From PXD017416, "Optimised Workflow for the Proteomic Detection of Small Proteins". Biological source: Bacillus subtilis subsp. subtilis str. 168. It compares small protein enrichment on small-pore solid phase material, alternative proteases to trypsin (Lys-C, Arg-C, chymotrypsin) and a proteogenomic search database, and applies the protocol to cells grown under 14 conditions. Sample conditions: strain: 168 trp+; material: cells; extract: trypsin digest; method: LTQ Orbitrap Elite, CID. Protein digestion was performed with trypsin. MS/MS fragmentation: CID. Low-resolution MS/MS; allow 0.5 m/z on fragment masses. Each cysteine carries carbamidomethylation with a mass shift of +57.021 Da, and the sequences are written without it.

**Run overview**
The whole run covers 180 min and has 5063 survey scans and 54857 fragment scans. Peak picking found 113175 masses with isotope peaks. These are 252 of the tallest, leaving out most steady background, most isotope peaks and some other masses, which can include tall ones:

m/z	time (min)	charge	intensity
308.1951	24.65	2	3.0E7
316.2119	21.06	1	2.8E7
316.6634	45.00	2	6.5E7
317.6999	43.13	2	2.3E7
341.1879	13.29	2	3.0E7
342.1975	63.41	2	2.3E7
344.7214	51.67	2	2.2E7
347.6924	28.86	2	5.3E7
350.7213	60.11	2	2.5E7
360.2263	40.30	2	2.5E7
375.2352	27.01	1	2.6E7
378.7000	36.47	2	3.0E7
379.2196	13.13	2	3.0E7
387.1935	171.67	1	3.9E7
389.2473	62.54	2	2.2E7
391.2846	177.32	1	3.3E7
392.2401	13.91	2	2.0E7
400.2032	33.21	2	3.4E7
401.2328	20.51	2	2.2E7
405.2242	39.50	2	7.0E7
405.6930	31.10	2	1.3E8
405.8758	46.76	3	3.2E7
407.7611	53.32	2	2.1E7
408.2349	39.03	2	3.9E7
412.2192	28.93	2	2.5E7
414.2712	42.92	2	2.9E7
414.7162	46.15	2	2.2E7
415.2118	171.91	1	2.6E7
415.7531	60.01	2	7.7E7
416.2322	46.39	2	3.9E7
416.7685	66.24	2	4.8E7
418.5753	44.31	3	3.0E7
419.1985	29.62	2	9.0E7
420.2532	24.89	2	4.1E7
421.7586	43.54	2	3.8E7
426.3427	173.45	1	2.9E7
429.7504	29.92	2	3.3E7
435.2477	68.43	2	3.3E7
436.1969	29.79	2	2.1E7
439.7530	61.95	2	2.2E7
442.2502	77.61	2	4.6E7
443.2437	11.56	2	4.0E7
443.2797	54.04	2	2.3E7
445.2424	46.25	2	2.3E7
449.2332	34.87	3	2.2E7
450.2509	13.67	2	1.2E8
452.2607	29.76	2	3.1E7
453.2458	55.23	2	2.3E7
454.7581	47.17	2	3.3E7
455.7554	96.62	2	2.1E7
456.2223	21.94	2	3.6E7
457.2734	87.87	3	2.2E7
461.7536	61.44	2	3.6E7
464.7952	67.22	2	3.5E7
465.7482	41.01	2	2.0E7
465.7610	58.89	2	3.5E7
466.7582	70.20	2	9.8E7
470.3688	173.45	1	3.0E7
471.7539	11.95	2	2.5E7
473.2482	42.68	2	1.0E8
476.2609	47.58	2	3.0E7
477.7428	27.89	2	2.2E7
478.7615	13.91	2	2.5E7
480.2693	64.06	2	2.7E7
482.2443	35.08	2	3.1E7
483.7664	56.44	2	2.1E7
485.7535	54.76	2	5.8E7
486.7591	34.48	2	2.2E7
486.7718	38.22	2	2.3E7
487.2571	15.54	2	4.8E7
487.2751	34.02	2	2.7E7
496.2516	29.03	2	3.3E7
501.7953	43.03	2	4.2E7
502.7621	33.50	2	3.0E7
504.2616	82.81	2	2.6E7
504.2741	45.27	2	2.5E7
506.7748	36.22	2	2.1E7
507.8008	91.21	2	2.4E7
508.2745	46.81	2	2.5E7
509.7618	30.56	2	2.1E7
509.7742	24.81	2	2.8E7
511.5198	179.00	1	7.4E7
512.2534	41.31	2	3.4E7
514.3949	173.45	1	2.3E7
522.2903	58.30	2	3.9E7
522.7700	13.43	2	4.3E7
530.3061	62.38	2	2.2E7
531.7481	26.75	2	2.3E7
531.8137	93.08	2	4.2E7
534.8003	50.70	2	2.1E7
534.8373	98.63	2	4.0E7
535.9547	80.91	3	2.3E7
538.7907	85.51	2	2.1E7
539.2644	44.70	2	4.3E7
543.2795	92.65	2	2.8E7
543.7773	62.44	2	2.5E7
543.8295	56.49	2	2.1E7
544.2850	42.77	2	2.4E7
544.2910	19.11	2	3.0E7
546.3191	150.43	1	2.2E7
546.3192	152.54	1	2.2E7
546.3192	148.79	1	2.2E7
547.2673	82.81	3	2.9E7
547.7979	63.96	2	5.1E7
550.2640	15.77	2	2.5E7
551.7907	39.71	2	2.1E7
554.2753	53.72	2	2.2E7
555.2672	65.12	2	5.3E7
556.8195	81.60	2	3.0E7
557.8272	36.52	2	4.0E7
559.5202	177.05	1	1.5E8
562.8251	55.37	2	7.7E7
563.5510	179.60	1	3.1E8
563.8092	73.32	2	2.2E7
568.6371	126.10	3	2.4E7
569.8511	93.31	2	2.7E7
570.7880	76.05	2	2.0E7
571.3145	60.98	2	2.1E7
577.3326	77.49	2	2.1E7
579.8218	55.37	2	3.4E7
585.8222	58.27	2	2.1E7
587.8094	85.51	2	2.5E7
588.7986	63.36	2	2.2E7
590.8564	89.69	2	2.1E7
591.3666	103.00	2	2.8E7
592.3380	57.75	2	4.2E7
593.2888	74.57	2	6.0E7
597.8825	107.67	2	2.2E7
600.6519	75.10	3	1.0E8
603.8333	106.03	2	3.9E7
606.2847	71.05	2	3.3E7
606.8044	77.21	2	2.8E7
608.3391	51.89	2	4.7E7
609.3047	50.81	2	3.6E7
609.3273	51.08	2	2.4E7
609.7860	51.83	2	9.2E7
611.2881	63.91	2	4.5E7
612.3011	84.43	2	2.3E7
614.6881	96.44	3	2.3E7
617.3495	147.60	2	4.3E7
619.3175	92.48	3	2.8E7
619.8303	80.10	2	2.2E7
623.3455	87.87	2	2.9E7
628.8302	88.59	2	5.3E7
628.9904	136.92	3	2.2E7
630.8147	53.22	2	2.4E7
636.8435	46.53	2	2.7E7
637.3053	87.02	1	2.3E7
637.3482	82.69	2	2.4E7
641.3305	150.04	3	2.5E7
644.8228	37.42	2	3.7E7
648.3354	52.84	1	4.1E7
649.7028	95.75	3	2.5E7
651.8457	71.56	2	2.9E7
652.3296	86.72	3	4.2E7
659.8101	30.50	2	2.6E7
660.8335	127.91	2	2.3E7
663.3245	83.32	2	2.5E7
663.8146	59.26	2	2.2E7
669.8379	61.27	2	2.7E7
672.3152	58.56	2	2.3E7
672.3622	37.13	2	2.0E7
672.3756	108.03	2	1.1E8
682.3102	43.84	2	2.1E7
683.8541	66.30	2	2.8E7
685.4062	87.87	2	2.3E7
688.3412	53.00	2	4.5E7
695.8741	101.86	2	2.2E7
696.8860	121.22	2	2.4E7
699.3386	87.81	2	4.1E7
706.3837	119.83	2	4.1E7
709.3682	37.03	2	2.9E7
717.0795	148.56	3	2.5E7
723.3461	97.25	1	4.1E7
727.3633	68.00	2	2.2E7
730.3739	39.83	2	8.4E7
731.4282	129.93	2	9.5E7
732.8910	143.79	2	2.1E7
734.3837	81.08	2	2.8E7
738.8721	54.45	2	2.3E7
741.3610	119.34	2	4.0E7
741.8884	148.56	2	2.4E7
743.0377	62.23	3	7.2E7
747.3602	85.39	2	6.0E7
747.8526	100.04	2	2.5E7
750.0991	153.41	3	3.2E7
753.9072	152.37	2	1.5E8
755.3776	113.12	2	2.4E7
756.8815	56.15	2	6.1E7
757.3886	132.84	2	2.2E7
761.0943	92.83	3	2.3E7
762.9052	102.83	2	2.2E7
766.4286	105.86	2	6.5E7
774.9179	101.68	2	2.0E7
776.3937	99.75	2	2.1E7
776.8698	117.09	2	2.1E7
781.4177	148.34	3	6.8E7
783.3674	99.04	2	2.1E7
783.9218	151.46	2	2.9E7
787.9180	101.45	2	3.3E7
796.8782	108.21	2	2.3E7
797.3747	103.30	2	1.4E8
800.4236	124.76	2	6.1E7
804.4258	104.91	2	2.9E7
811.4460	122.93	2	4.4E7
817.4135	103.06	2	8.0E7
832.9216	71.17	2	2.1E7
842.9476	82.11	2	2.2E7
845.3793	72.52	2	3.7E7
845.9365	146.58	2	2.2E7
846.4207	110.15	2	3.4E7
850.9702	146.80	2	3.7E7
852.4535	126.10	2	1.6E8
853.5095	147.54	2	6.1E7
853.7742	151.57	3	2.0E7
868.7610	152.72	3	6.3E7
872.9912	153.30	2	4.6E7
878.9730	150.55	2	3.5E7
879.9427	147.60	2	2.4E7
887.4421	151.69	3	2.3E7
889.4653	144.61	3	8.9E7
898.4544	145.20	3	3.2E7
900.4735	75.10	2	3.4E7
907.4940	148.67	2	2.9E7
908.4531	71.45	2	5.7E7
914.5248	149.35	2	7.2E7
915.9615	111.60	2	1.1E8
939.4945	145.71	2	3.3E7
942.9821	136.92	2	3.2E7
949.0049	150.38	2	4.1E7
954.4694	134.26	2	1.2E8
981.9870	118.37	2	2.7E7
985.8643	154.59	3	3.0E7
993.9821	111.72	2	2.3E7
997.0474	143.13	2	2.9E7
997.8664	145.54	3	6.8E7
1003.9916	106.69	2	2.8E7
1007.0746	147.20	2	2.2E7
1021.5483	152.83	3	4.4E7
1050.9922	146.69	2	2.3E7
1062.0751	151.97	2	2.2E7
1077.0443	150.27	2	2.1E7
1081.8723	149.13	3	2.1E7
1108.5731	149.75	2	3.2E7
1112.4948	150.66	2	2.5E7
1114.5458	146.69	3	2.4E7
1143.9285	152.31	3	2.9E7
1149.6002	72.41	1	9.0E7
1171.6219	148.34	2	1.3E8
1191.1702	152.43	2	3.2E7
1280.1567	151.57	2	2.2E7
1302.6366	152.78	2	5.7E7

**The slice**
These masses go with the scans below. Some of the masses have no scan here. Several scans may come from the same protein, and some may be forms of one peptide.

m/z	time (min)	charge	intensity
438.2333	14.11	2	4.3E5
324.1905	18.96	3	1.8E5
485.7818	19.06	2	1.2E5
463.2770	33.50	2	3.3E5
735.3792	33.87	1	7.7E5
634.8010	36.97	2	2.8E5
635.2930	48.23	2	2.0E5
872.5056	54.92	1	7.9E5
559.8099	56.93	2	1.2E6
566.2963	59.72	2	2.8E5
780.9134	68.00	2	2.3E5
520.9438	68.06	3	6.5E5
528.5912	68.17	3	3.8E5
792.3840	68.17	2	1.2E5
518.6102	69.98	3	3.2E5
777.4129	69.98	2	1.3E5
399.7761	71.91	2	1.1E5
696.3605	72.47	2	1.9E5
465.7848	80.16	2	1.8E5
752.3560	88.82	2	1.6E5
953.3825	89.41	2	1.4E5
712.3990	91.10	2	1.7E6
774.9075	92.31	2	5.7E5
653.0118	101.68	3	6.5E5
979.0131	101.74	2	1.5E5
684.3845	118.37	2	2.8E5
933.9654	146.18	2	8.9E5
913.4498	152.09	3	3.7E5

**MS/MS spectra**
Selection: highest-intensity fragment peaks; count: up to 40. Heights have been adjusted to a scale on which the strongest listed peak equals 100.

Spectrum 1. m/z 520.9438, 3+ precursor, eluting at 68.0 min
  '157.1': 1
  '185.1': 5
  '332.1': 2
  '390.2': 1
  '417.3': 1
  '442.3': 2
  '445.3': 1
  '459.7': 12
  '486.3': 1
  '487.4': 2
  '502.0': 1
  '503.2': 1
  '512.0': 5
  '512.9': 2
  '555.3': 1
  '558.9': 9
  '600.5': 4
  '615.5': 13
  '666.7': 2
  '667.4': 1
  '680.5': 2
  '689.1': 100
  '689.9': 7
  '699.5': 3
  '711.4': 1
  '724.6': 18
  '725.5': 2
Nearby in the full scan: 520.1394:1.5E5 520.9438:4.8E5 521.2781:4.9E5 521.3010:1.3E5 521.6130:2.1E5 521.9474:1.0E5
Peak assignments: y9++ 558.9 | y10++ 615.5 | y11++ 689.1 | y11+++ 459.7 | y12++ 724.6 | b2+ 185.1 | b3+ 332.1
What it could be:
- LAFINQYGEIQHK, 0.99
Protein: Glucokinase (glcK, P54495)

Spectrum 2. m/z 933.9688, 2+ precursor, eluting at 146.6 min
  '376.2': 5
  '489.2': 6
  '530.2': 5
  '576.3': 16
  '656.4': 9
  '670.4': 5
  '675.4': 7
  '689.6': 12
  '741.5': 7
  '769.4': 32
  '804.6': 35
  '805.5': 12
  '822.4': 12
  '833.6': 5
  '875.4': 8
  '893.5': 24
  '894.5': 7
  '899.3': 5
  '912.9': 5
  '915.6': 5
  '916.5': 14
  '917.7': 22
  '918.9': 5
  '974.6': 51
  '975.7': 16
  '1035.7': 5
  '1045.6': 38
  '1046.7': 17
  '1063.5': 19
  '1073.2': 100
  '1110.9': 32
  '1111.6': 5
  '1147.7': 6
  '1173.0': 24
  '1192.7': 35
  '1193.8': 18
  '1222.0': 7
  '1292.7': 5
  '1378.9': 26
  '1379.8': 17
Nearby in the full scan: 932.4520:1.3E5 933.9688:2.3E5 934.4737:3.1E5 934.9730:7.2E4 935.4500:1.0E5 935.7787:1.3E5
Peak assignments: y6+ 576.3 | y7+ 689.6 | y8+ 804.6 | y9+ 917.7 | y10+ 974.6 | y11+ 1045.6 | y12+ 1192.7 | y13+ 1378.9 | b3+ 376.2 | b4+ 489.2 | b5+ 675.4 | b6+ 822.4 | b7+ 893.5 | b9+ 1063.5 | b7-H2O+ 875.4 | y8+ iso1 805.5 | b7+ iso1 894.5 | y10+ iso1 975.7 | y11+ iso1 1046.7 | y12+ iso1 1193.8 | y13+ iso1 1379.8
What it could be:
- MDEIWFAGIDLGGTTIK, 0.99
Protein: Glucokinase (glcK, P54495)

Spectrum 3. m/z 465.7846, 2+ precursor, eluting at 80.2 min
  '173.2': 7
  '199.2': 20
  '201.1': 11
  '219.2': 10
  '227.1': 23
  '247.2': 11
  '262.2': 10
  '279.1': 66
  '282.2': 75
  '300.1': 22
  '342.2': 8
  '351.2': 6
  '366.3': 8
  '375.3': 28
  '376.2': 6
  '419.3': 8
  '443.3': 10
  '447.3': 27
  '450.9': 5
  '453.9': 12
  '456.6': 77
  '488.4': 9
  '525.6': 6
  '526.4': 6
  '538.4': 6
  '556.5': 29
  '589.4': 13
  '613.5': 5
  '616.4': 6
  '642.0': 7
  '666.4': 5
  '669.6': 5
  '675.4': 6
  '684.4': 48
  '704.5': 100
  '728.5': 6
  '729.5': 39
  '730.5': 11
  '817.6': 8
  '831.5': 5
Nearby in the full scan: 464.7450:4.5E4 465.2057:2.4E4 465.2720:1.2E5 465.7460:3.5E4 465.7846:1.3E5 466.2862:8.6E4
Peak assignments: y2+ 262.2 | y3+ 375.3 | y4+ 488.4 | y5+ 589.4 | y6+ 704.5 | y7+ 817.6 | b2+ 227.1 | b3+ 342.2 | b4+ 443.3 | b5+ 556.5 | b6+ 669.6 | b5-H2O+ 538.4 | a2+ 199.2 | a7+ 728.5 | precursor-H2O++ 456.6 | y3+ iso1 376.2
What it could be:
- LLDTIISR, 0.99
Protein: DNA polymerase III subunit delta' (holB, P37540)

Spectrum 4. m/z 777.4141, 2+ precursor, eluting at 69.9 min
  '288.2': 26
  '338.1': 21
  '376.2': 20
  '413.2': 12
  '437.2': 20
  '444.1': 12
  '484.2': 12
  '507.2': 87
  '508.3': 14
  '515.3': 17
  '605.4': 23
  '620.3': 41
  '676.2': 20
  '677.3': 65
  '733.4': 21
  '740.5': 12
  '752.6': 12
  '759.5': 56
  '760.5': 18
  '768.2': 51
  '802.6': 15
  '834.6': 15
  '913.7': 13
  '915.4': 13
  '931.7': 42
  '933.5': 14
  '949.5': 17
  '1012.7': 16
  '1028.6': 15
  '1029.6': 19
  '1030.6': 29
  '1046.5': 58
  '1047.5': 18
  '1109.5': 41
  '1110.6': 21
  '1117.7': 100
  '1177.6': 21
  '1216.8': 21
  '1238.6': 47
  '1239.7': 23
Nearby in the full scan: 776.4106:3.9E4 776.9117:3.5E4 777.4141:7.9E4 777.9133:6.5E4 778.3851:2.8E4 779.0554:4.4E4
Peak assignments: y7+ 802.6 | y8+ 931.7 | y9+ 1030.6 | y10+ 1117.7 | y11+ 1216.8 | y12++ 677.3 | b3+ 338.1 | b4+ 437.2 | b7+ 752.6 | b6-H2O+ 605.4 | precursor-H2O++ 768.2
What it could be:
- AEHVSVEDVNTIIK, 0.99
Protein: Uncharacterized protein YqzD (yqzD, O32022)

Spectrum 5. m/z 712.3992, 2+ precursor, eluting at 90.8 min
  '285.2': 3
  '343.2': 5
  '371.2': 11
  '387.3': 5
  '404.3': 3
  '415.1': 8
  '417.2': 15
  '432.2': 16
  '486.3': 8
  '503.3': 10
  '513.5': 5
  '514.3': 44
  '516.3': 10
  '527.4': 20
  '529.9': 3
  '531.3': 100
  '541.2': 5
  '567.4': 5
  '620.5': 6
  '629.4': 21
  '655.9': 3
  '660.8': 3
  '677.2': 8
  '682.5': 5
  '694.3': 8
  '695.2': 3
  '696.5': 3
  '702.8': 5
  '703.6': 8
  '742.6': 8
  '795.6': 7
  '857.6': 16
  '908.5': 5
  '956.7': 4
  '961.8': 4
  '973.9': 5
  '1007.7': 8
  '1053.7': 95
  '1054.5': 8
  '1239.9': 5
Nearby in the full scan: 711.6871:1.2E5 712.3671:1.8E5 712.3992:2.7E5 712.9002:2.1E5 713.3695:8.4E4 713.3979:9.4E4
Peak assignments: y3+ 417.2 | y4+ 516.3 | y5+ 629.4 | y6+ 742.6 | y7+ 857.6 | y8+ 956.7 | y9+ 1053.7 | y9++ 527.4 | y11+ 1239.9 | y11++ 620.5 | y12++ 655.9 | b4+ 371.2 | b6+ 567.4 | b7+ 682.5 | b8+ 795.6 | b9+ 908.5 | b10+ 1007.7 | y2-H2O+ 285.2 | a4+ 343.2 | precursor-H2O++ 703.6
What it could be:
- LAGEPVDILVNQR, 0.99
Protein: Flagellar motor switch phosphatase FliY (fliY, P24073)

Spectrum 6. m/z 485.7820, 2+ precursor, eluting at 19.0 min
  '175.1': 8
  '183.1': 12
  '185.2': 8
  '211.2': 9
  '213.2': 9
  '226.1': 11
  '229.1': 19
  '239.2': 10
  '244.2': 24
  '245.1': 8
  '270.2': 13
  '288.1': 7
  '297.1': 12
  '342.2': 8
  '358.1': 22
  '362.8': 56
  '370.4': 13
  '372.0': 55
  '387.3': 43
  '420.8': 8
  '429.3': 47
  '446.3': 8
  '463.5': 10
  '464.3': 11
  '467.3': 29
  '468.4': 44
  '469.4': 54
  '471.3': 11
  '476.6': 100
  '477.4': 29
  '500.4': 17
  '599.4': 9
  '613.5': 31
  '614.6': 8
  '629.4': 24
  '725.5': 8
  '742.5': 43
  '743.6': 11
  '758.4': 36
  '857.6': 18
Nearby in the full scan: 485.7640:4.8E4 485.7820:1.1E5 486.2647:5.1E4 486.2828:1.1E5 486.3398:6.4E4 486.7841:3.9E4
Peak assignments: y2+ 244.2 | y4+ 500.4 | y5+ 613.5 | y6+ 742.5 | y6++ 372.0 | y7+ 857.6 | y7++ 429.3 | b2+ 229.1 | b3+ 358.1 | b4+ 471.3 | b5+ 599.4 | y2-H2O+ 226.1 | y6-NH3+ 725.5 | b2-H2O+ 211.2 | precursor-H2O++ 476.6 | y5+ iso1 614.6 | y6+ iso1 743.6
What it could be:
- LDELQKPK, 0.99
Protein: Glucokinase (glcK, P54495)

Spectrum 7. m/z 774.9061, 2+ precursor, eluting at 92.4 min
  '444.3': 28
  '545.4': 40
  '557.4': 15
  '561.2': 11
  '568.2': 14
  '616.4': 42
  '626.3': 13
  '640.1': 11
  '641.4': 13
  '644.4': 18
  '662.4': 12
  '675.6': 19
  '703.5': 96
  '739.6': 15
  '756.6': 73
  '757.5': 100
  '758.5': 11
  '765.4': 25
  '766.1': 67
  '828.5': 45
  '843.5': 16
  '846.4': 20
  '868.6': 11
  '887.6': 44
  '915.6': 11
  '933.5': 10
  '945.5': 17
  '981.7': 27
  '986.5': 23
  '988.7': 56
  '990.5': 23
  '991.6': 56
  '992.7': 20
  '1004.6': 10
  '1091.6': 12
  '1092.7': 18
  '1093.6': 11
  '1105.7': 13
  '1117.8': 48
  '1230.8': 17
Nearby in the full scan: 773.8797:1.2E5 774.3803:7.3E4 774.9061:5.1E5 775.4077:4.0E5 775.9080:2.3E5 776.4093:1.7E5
Peak assignments: y4+ 444.3 | y5+ 545.4 | y6+ 616.4 | y7+ 703.5 | y9+ 887.6 | y10+ 988.7 | y11+ 1117.8 | y12+ 1230.8 | b5+ 561.2 | b6+ 662.4 | b8+ 846.4 | b9+ 933.5 | b10+ 1004.6 | b11+ 1105.7 | b6-H2O+ 644.4 | b8-H2O+ 828.5 | b10-H2O+ 986.5 | y8-NH3+ or b7-H2O+ 757.5 | precursor-H2O++ 766.1
What it could be:
- TGCIETIASATGIVR, 0.99
Protein: Glucokinase (glcK, P54495)

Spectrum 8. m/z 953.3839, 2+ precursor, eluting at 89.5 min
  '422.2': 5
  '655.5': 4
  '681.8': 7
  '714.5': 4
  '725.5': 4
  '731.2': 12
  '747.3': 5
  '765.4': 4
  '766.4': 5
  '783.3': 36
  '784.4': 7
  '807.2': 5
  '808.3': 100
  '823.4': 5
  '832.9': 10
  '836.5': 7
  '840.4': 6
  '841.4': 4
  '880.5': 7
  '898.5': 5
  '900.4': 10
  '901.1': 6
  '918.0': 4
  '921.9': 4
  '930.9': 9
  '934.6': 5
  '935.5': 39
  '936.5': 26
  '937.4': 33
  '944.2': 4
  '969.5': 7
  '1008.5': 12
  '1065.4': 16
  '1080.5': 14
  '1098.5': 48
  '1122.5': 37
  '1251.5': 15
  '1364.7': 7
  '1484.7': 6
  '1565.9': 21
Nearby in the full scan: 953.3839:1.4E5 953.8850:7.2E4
Peak assignments: y3+ 422.2 | y6+ 808.3 | y7+ 937.4 | y8+ 1008.5 | y9+ 1065.4 | y10+ 1122.5 | y11+ 1251.5 | y12+ 1364.7 | y14++ 836.5 | b5+ 655.5 | b6+ 784.4 | b7+ 841.4 | b8+ 898.5 | b9+ 969.5 | b10+ 1098.5 | b13+ 1484.7 | b6-H2O+ 766.4 | b7-H2O+ 823.4 | b8-H2O+ 880.5 | b10-H2O+ 1080.5
What it could be:
- SFFCLEGGAEPCESCR, 0.99
Protein: DNA polymerase III subunit delta' (holB, P37540)

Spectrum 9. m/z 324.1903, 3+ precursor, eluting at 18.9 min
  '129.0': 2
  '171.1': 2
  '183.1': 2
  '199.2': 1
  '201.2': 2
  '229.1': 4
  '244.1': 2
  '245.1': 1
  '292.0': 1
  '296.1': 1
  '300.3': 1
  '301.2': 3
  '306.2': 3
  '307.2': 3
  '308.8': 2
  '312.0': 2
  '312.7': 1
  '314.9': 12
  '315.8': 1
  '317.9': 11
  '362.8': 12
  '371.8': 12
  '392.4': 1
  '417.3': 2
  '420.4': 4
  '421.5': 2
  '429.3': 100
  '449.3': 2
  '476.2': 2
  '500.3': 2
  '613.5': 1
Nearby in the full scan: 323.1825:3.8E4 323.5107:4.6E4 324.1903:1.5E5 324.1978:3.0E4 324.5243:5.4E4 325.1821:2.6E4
Same neutral mass as scan 6, in a different charge state and at about the same time. Shared peaks include scan 6's b2+, y2+, y6++ and y7++.
Peak assignments: y2+ 244.1 | y6++ 371.8 | y7++ 429.3 | b2+ 229.1 | y6-H2O++ 362.8 | y7-H2O++ 420.4 | a2+ 201.2
What it could be:
- LDELQKPK, 0.99
Protein: Glucokinase (glcK, P54495)

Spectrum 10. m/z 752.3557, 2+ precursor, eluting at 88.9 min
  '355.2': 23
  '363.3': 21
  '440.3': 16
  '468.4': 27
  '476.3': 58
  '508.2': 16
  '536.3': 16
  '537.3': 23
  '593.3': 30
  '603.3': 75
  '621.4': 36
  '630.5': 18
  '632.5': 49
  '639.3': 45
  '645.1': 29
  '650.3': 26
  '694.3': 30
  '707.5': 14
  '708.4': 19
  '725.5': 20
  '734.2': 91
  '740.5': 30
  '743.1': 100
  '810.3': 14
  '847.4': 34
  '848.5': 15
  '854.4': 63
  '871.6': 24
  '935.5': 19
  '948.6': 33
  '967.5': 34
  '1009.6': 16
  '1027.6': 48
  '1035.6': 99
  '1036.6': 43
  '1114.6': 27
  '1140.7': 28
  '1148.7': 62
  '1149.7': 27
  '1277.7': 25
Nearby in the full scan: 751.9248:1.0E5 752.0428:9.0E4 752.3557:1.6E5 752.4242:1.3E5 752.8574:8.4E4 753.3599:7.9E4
Peak assignments: y4+ 536.3 | y5+ 593.3 | y6+ 694.3 | y7+ 854.4 | y8+ 967.5 | y9+ 1114.6 | y10+ 1277.7 | y10++ 639.3 | b4+ 537.3 | b5+ 650.3 | b6+ 810.3 | y10-H2O++ 630.5 | b5-H2O+ 632.5 | precursor-H2O++ 743.1
What it could be:
- IIYFLCTGNSCR, 0.99
Protein: Arsenate reductase (arsC, P45947)

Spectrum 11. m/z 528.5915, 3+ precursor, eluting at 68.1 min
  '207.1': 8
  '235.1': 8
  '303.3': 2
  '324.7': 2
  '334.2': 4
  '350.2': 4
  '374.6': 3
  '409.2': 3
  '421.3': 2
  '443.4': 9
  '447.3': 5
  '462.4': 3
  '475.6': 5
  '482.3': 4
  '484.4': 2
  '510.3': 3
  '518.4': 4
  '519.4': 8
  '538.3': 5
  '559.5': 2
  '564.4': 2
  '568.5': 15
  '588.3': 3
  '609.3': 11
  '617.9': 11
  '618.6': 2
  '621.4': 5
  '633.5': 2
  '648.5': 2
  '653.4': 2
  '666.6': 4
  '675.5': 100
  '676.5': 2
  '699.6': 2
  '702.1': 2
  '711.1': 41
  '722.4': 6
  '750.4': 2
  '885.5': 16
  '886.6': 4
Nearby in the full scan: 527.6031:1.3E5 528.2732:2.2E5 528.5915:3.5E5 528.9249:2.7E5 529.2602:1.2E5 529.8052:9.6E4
Peak assignments: y3+ 409.2 | y5+ 621.4 | y10++ 568.5 | y11++ 617.9 | y12++ 675.5 | y13++ 711.1 | b2+ 235.1 | b3+ 350.2 | b9++ 482.3 | b11++ 588.3 | a2+ 207.1 | y11-NH3++ or y11-H2O++ 609.3
What it could be:
- YADVGSLKEPDFDK, 0.99
Protein: Petrobactin-binding protein YclQ (yclQ, P94421)

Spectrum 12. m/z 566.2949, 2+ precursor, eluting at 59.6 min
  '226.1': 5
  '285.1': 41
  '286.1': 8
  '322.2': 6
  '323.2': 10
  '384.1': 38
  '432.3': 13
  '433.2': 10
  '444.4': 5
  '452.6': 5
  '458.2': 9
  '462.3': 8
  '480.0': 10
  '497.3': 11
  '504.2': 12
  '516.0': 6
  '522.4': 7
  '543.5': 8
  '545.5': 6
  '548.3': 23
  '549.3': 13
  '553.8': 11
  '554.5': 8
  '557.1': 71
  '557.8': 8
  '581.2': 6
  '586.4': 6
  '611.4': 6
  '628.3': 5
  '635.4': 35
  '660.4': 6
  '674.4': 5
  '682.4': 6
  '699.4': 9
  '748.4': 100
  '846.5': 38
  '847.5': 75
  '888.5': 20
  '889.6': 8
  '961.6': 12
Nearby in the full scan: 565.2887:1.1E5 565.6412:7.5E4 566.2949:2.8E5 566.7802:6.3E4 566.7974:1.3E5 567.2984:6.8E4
Peak assignments: y4+ 433.2 | y5+ 504.2 | y6+ 635.4 | y7+ 748.4 | y8+ 847.5 | b3+ 285.1 | b4+ 384.1 | b5+ 497.3 | b6+ 628.3 | b7+ 699.4 | b6-NH3+ 611.4 | b7-NH3+ 682.4 | precursor-H2O++ 557.1
What it could be:
- NGLVIMANDGK, 0.99
Protein: Petrobactin-binding protein YclQ (yclQ, P94421)

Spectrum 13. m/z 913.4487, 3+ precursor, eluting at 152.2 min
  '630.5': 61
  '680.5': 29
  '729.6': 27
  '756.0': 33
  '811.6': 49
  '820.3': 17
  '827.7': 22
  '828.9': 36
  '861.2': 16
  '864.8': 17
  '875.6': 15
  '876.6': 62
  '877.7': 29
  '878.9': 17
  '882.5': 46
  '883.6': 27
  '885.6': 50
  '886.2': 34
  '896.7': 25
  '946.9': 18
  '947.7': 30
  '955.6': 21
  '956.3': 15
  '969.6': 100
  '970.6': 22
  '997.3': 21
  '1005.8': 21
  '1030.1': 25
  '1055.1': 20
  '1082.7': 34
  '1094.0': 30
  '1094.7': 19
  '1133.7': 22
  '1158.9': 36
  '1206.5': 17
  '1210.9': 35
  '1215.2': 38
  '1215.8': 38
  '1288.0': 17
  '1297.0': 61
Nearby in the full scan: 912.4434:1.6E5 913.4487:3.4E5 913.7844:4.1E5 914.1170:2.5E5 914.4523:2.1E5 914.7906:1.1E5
Peak assignments: y5+ 680.5 | y6+ 811.6 | y7+ 882.5 | y8+ 969.6 | y9+ 1082.7 | b14++ 828.9 | b15++ 885.6 | b18++ 1030.1 | b20++ 1158.9 | b21++ 1215.2 | b22++ 1297.0 | b13-H2O++ 756.0 | b15-H2O++ 876.6 | b17-H2O++ 955.6 | y7+ iso1 883.6 | y8+ iso1 970.6
What it could be:
- DPMKDVEQELETLQLSAMQEIYK, 0.99
Protein: Uncharacterized protein YqzD (yqzD, O32022)

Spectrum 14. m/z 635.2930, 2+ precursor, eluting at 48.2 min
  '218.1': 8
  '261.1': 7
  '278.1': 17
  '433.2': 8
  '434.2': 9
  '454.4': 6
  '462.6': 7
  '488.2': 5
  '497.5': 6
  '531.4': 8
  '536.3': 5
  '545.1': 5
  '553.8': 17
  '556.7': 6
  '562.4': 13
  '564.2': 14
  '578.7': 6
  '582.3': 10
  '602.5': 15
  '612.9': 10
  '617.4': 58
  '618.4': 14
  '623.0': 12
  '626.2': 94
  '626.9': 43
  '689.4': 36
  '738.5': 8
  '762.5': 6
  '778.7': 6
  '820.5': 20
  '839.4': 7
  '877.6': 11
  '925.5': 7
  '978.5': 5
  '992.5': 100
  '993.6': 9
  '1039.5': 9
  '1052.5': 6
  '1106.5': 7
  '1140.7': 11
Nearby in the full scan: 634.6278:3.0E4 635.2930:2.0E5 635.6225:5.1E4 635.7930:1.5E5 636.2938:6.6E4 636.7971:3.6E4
Peak assignments: y2+ 218.1 | y5+ 531.4 | y6+ 602.5 | y7+ 689.4 | y8+ 820.5 | y9+ 877.6 | y10+ 992.5 | y11++ 553.8 | b2+ 278.1 | b10+ 1052.5 | b2-NH3+ 261.1 | b4-NH3+ 433.2 | b5-NH3+ 564.2 | precursor-H2O++ 626.2 | y10+ iso1 993.6
What it could be:
- YNN[Deamidated]GMSAEAIAK, 0.99
Protein: Uncharacterized protein YqzD (yqzD, O32022)

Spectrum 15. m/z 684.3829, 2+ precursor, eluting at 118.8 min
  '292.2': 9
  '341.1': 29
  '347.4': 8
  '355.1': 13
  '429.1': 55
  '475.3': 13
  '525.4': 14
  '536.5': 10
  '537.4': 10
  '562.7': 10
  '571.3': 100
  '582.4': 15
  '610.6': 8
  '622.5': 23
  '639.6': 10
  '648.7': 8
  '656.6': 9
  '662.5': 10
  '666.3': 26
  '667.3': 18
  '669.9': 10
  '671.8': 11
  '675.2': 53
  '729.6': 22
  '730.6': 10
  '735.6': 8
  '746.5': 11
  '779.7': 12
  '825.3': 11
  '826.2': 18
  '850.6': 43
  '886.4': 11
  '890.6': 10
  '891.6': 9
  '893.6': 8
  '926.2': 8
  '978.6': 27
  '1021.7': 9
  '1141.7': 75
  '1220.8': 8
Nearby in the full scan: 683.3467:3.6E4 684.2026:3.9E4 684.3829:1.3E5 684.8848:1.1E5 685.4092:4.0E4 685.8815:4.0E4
Peak assignments: y3+ 347.4 | y4+ 475.3 | y5+ 622.5 | y6+ 735.6 | y7+ 850.6 | y8+ 978.6 | y9+ 1141.7 | y9++ 571.3 | b6+ 746.5 | b7+ 893.6 | b8+ 1021.7 | b6-NH3+ 729.6 | precursor-H2O++ 675.2 | b6-NH3+ iso1 730.6
What it could be:
- LIYQDLFQSIK, 0.99
Protein: DNA polymerase III subunit delta' (holB, P37540)

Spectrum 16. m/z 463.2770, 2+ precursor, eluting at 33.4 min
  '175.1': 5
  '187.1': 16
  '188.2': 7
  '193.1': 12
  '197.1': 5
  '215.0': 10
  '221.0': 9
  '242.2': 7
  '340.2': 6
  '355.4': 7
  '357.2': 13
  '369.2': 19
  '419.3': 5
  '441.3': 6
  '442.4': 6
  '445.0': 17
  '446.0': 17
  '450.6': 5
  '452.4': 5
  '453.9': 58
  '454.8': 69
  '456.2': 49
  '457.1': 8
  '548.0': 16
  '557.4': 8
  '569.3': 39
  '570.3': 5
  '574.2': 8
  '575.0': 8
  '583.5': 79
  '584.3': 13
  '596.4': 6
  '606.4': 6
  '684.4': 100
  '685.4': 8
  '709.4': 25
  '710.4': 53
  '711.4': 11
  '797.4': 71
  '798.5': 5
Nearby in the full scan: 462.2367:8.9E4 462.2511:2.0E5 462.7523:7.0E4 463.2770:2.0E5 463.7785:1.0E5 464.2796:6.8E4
Peak assignments: y1+ 175.1 | y3+ 369.2 | y4+ 456.2 | y5+ 569.3 | y6+ 684.4 | y7+ 797.4 | b2+ 242.2 | b3+ 357.2 | b5+ 557.4 | b3-NH3+ 340.2 | b4-H2O+ 452.4 | precursor-H2O++ 453.9 | y4+ iso1 457.1 | y5+ iso1 570.3 | y6+ iso1 685.4 | y7+ iso1 798.5
What it could be:
- KIDISPPR, 0.99
Protein: Flagellar motor switch phosphatase FliY (fliY, P24073)

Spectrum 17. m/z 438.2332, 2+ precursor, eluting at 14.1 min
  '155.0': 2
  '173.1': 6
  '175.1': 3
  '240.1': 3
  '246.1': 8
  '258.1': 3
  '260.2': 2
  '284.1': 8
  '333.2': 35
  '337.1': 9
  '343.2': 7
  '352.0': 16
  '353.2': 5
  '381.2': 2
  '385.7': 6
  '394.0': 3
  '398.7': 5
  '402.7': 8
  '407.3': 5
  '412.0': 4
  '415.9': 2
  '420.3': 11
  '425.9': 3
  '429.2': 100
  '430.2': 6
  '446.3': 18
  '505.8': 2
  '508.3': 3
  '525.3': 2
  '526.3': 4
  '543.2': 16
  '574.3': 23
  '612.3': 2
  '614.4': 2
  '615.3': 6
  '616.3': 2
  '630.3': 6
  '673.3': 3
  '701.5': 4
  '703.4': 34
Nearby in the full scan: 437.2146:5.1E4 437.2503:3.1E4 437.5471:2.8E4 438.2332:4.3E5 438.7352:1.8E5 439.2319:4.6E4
Peak assignments: y1+ 175.1 | y2+ 246.1 | y3+ 333.2 | y4+ 446.3 | y5+ 574.3 | y6+ 703.4 | y6++ 352.0 | y7++ 402.7 | b2+ 173.1 | b5+ 543.2 | b6+ 630.3 | b7+ 701.5 | b2-H2O+ 155.0 | b3-H2O+ 284.1 | b5-H2O+ 525.3 | b5-NH3+ 526.3 | b6-H2O+ 612.3 | a7+ 673.3 | precursor-H2O++ 429.2
What it could be:
- ATEQLSAR, 0.99
Protein: Glucokinase (glcK, P54495)

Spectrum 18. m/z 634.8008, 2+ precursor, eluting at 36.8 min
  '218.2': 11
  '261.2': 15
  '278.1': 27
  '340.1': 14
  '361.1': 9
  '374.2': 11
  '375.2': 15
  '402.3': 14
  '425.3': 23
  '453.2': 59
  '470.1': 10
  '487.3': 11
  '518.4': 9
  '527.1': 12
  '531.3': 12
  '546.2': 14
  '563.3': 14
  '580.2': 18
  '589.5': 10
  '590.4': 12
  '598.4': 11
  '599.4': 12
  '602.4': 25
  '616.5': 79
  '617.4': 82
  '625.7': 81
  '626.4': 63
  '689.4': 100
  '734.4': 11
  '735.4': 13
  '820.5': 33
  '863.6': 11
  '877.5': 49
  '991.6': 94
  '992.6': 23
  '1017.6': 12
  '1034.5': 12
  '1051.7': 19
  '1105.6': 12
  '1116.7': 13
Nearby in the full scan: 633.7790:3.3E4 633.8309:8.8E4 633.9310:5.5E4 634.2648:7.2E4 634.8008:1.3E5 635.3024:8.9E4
Against scan 14, this peptide measures about 0.98 Da lighter. The peaks in common include scan 14's b2+, y2+, y5+, y6+, y7+, y8+ and y9+.
Peak assignments: y2+ 218.2 | y4+ 402.3 | y5+ 531.3 | y6+ 602.4 | y7+ 689.4 | y8+ 820.5 | y9+ 877.5 | y10+ 991.6 | y11+ 1105.6 | b2+ 278.1 | b5+ 580.2 | y10-H2O++ 487.3 | b2-NH3+ 261.2 | b3-H2O+ 374.2 | b3-NH3+ 375.2 | b5-NH3+ 563.3 | b10-NH3+ 1034.5 | precursor-H2O++ 625.7 | y10+ iso1 992.6
What it could be:
- YNNGMSAEAIAK, 0.99
Protein: Uncharacterized protein YqzD (yqzD, O32022)

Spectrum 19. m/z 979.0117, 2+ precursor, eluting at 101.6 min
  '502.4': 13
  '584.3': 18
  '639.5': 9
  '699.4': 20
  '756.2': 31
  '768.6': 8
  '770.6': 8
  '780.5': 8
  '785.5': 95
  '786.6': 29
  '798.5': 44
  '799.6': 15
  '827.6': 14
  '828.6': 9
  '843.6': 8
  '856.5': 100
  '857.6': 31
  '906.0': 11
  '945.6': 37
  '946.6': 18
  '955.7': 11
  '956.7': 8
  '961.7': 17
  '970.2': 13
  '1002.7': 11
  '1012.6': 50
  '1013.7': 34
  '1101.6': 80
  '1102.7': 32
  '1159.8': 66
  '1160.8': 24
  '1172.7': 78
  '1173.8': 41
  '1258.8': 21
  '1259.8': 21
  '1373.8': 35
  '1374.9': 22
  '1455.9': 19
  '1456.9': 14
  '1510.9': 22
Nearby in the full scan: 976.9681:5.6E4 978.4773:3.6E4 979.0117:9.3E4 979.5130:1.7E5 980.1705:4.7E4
Peak assignments: y4+ 502.4 | y7+ 785.5 | y8+ 856.5 | y9+ 955.7 | y10+ 1012.6 | y11+ 1159.8 | y12+ 1258.8 | y13+ 1373.8 | y14+ 1510.9 | y14++ 756.2 | b5+ 584.3 | b6+ 699.4 | b7+ 798.5 | b8+ 945.6 | b9+ 1002.7 | b10+ 1101.6 | b11+ 1172.7 | b14+ 1455.9 | b7-H2O+ 780.5 | precursor-H2O++ 970.2 | y7+ iso1 786.6 | b7+ iso1 799.6 | y8+ iso1 857.6 | b8+ iso1 946.6 | y9+ iso1 956.7 | y10+ iso1 1013.7 | b10+ iso1 1102.7 | y11+ iso1 1160.8 | b11+ iso1 1173.8 | y13+ iso1 1374.9 | b14+ iso1 1456.9
What it could be:
- YGLIHDVFGVAPADQNIK, 0.99
Protein: Petrobactin-binding protein YclQ (yclQ, P94421)

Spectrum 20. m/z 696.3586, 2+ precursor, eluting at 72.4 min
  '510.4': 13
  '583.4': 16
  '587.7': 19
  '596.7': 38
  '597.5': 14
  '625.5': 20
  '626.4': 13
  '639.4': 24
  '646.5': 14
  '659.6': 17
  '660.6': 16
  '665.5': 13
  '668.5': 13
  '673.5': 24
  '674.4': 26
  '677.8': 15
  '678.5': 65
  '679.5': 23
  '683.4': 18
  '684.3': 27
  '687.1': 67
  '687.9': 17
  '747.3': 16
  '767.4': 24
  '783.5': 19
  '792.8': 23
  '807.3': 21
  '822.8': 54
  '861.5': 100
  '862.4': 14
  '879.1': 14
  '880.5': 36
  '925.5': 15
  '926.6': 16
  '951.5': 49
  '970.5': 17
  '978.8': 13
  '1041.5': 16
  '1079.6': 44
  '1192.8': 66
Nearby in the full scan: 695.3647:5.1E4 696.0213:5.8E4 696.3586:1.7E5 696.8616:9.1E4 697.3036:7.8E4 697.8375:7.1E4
Peak assignments: y4+ 510.4 | y5+ 639.4 | y6+ 767.4 | y7+ 880.5 | y8+ 951.5 | y9+ 1079.6 | y10+ 1192.8 | b6+ 625.5 | precursor-H2O++ 687.1
What it could be:
- AQIQALQEEFSK, 0.90
Protein: DNA polymerase III subunit delta' (holB, P37540)

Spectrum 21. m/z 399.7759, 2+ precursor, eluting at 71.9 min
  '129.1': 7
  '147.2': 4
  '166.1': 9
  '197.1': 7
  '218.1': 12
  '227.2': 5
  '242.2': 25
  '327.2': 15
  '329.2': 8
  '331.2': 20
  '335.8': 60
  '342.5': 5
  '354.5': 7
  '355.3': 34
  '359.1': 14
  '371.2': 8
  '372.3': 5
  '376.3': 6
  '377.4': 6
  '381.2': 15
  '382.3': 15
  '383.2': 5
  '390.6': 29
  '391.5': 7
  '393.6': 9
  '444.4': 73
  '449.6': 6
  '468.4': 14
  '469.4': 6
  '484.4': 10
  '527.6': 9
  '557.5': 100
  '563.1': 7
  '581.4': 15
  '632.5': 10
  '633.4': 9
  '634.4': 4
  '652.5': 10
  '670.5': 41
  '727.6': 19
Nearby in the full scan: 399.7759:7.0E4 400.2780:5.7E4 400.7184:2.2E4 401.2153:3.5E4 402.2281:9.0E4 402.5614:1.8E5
Peak assignments: y1+ 147.2 | y2+ 218.1 | y3+ 331.2 | y4+ 444.4 | y5+ 557.5 | y6+ 670.5 | y6++ 335.8 | b2+ 242.2 | b3+ 355.3 | b4+ 468.4 | b5+ 581.4 | b6+ 652.5 | y1-H2O+ 129.1 | a3+ 327.2 | b4+ iso1 469.4
What it could be:
- QILLLAK, 0.99
Protein: Uncharacterized protein YddM (yddM, P96650)

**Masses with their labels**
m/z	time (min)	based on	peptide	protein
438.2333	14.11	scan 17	ATEQLSAR	glcK
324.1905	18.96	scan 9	LDELQKPK	glcK
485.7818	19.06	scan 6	LDELQKPK	glcK
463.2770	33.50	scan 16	KIDISPPR	fliY
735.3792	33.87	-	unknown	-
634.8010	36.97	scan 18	YNNGMSAEAIAK	yqzD
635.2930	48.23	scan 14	YNN[Deamidated]GMSAEAIAK	yqzD
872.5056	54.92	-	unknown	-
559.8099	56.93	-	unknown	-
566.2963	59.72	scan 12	NGLVIMANDGK	yclQ
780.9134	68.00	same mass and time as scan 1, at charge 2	LAFINQYGEIQHK	glcK
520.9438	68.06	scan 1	LAFINQYGEIQHK	glcK
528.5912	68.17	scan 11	YADVGSLKEPDFDK	yclQ
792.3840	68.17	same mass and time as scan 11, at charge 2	YADVGSLKEPDFDK	yclQ
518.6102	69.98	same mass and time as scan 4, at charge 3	AEHVSVEDVNTIIK	yqzD
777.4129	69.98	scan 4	AEHVSVEDVNTIIK	yqzD
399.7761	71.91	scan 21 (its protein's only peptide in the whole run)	QILLLAK	yddM (rests on one peptide)
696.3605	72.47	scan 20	AQIQALQEEFSK	holB
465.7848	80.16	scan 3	LLDTIISR	holB
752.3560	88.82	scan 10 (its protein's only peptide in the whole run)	IIYFLCTGNSCR	arsC (rests on one peptide)
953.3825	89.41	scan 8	SFFCLEGGAEPCESCR	holB
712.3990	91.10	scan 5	LAGEPVDILVNQR	fliY
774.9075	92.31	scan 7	TGCIETIASATGIVR	glcK
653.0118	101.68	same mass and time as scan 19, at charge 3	YGLIHDVFGVAPADQNIK	yclQ
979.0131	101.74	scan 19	YGLIHDVFGVAPADQNIK	yclQ
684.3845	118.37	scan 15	LIYQDLFQSIK	holB
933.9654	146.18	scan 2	MDEIWFAGIDLGGTTIK	glcK
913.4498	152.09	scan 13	DPMKDVEQELETLQLSAMQEIYK	yqzD

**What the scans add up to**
- Scans 1, 2, 6, 7, 9 and 17: 5 peptides of Glucokinase (glcK, P54495). These scans cover residues 1-30, 54-61, 180-194 and 211-218 of its 321 residues.
- Scans 3, 8, 15 and 20: 4 peptides of DNA polymerase III subunit delta' (holB, P37540). These scans cover residues 52-67, 93-104, 153-160 and 274-284 of its 329 residues.
- Scans 4, 13, 14 and 18: 3 peptides of Uncharacterized protein YqzD (yqzD, O32022). These scans cover residues 24-46 and 85-110 of its 117 residues.
- Scans 5 and 16: 2 peptides of Flagellar motor switch phosphatase FliY (fliY, P24073). These scans cover residues 160-167 and 334-346 of its 378 residues.
- Scans 11, 12 and 19: 3 peptides of Petrobactin-binding protein YclQ (yclQ, P94421). These scans cover residues 97-110, 193-203 and 213-230 of its 317 residues.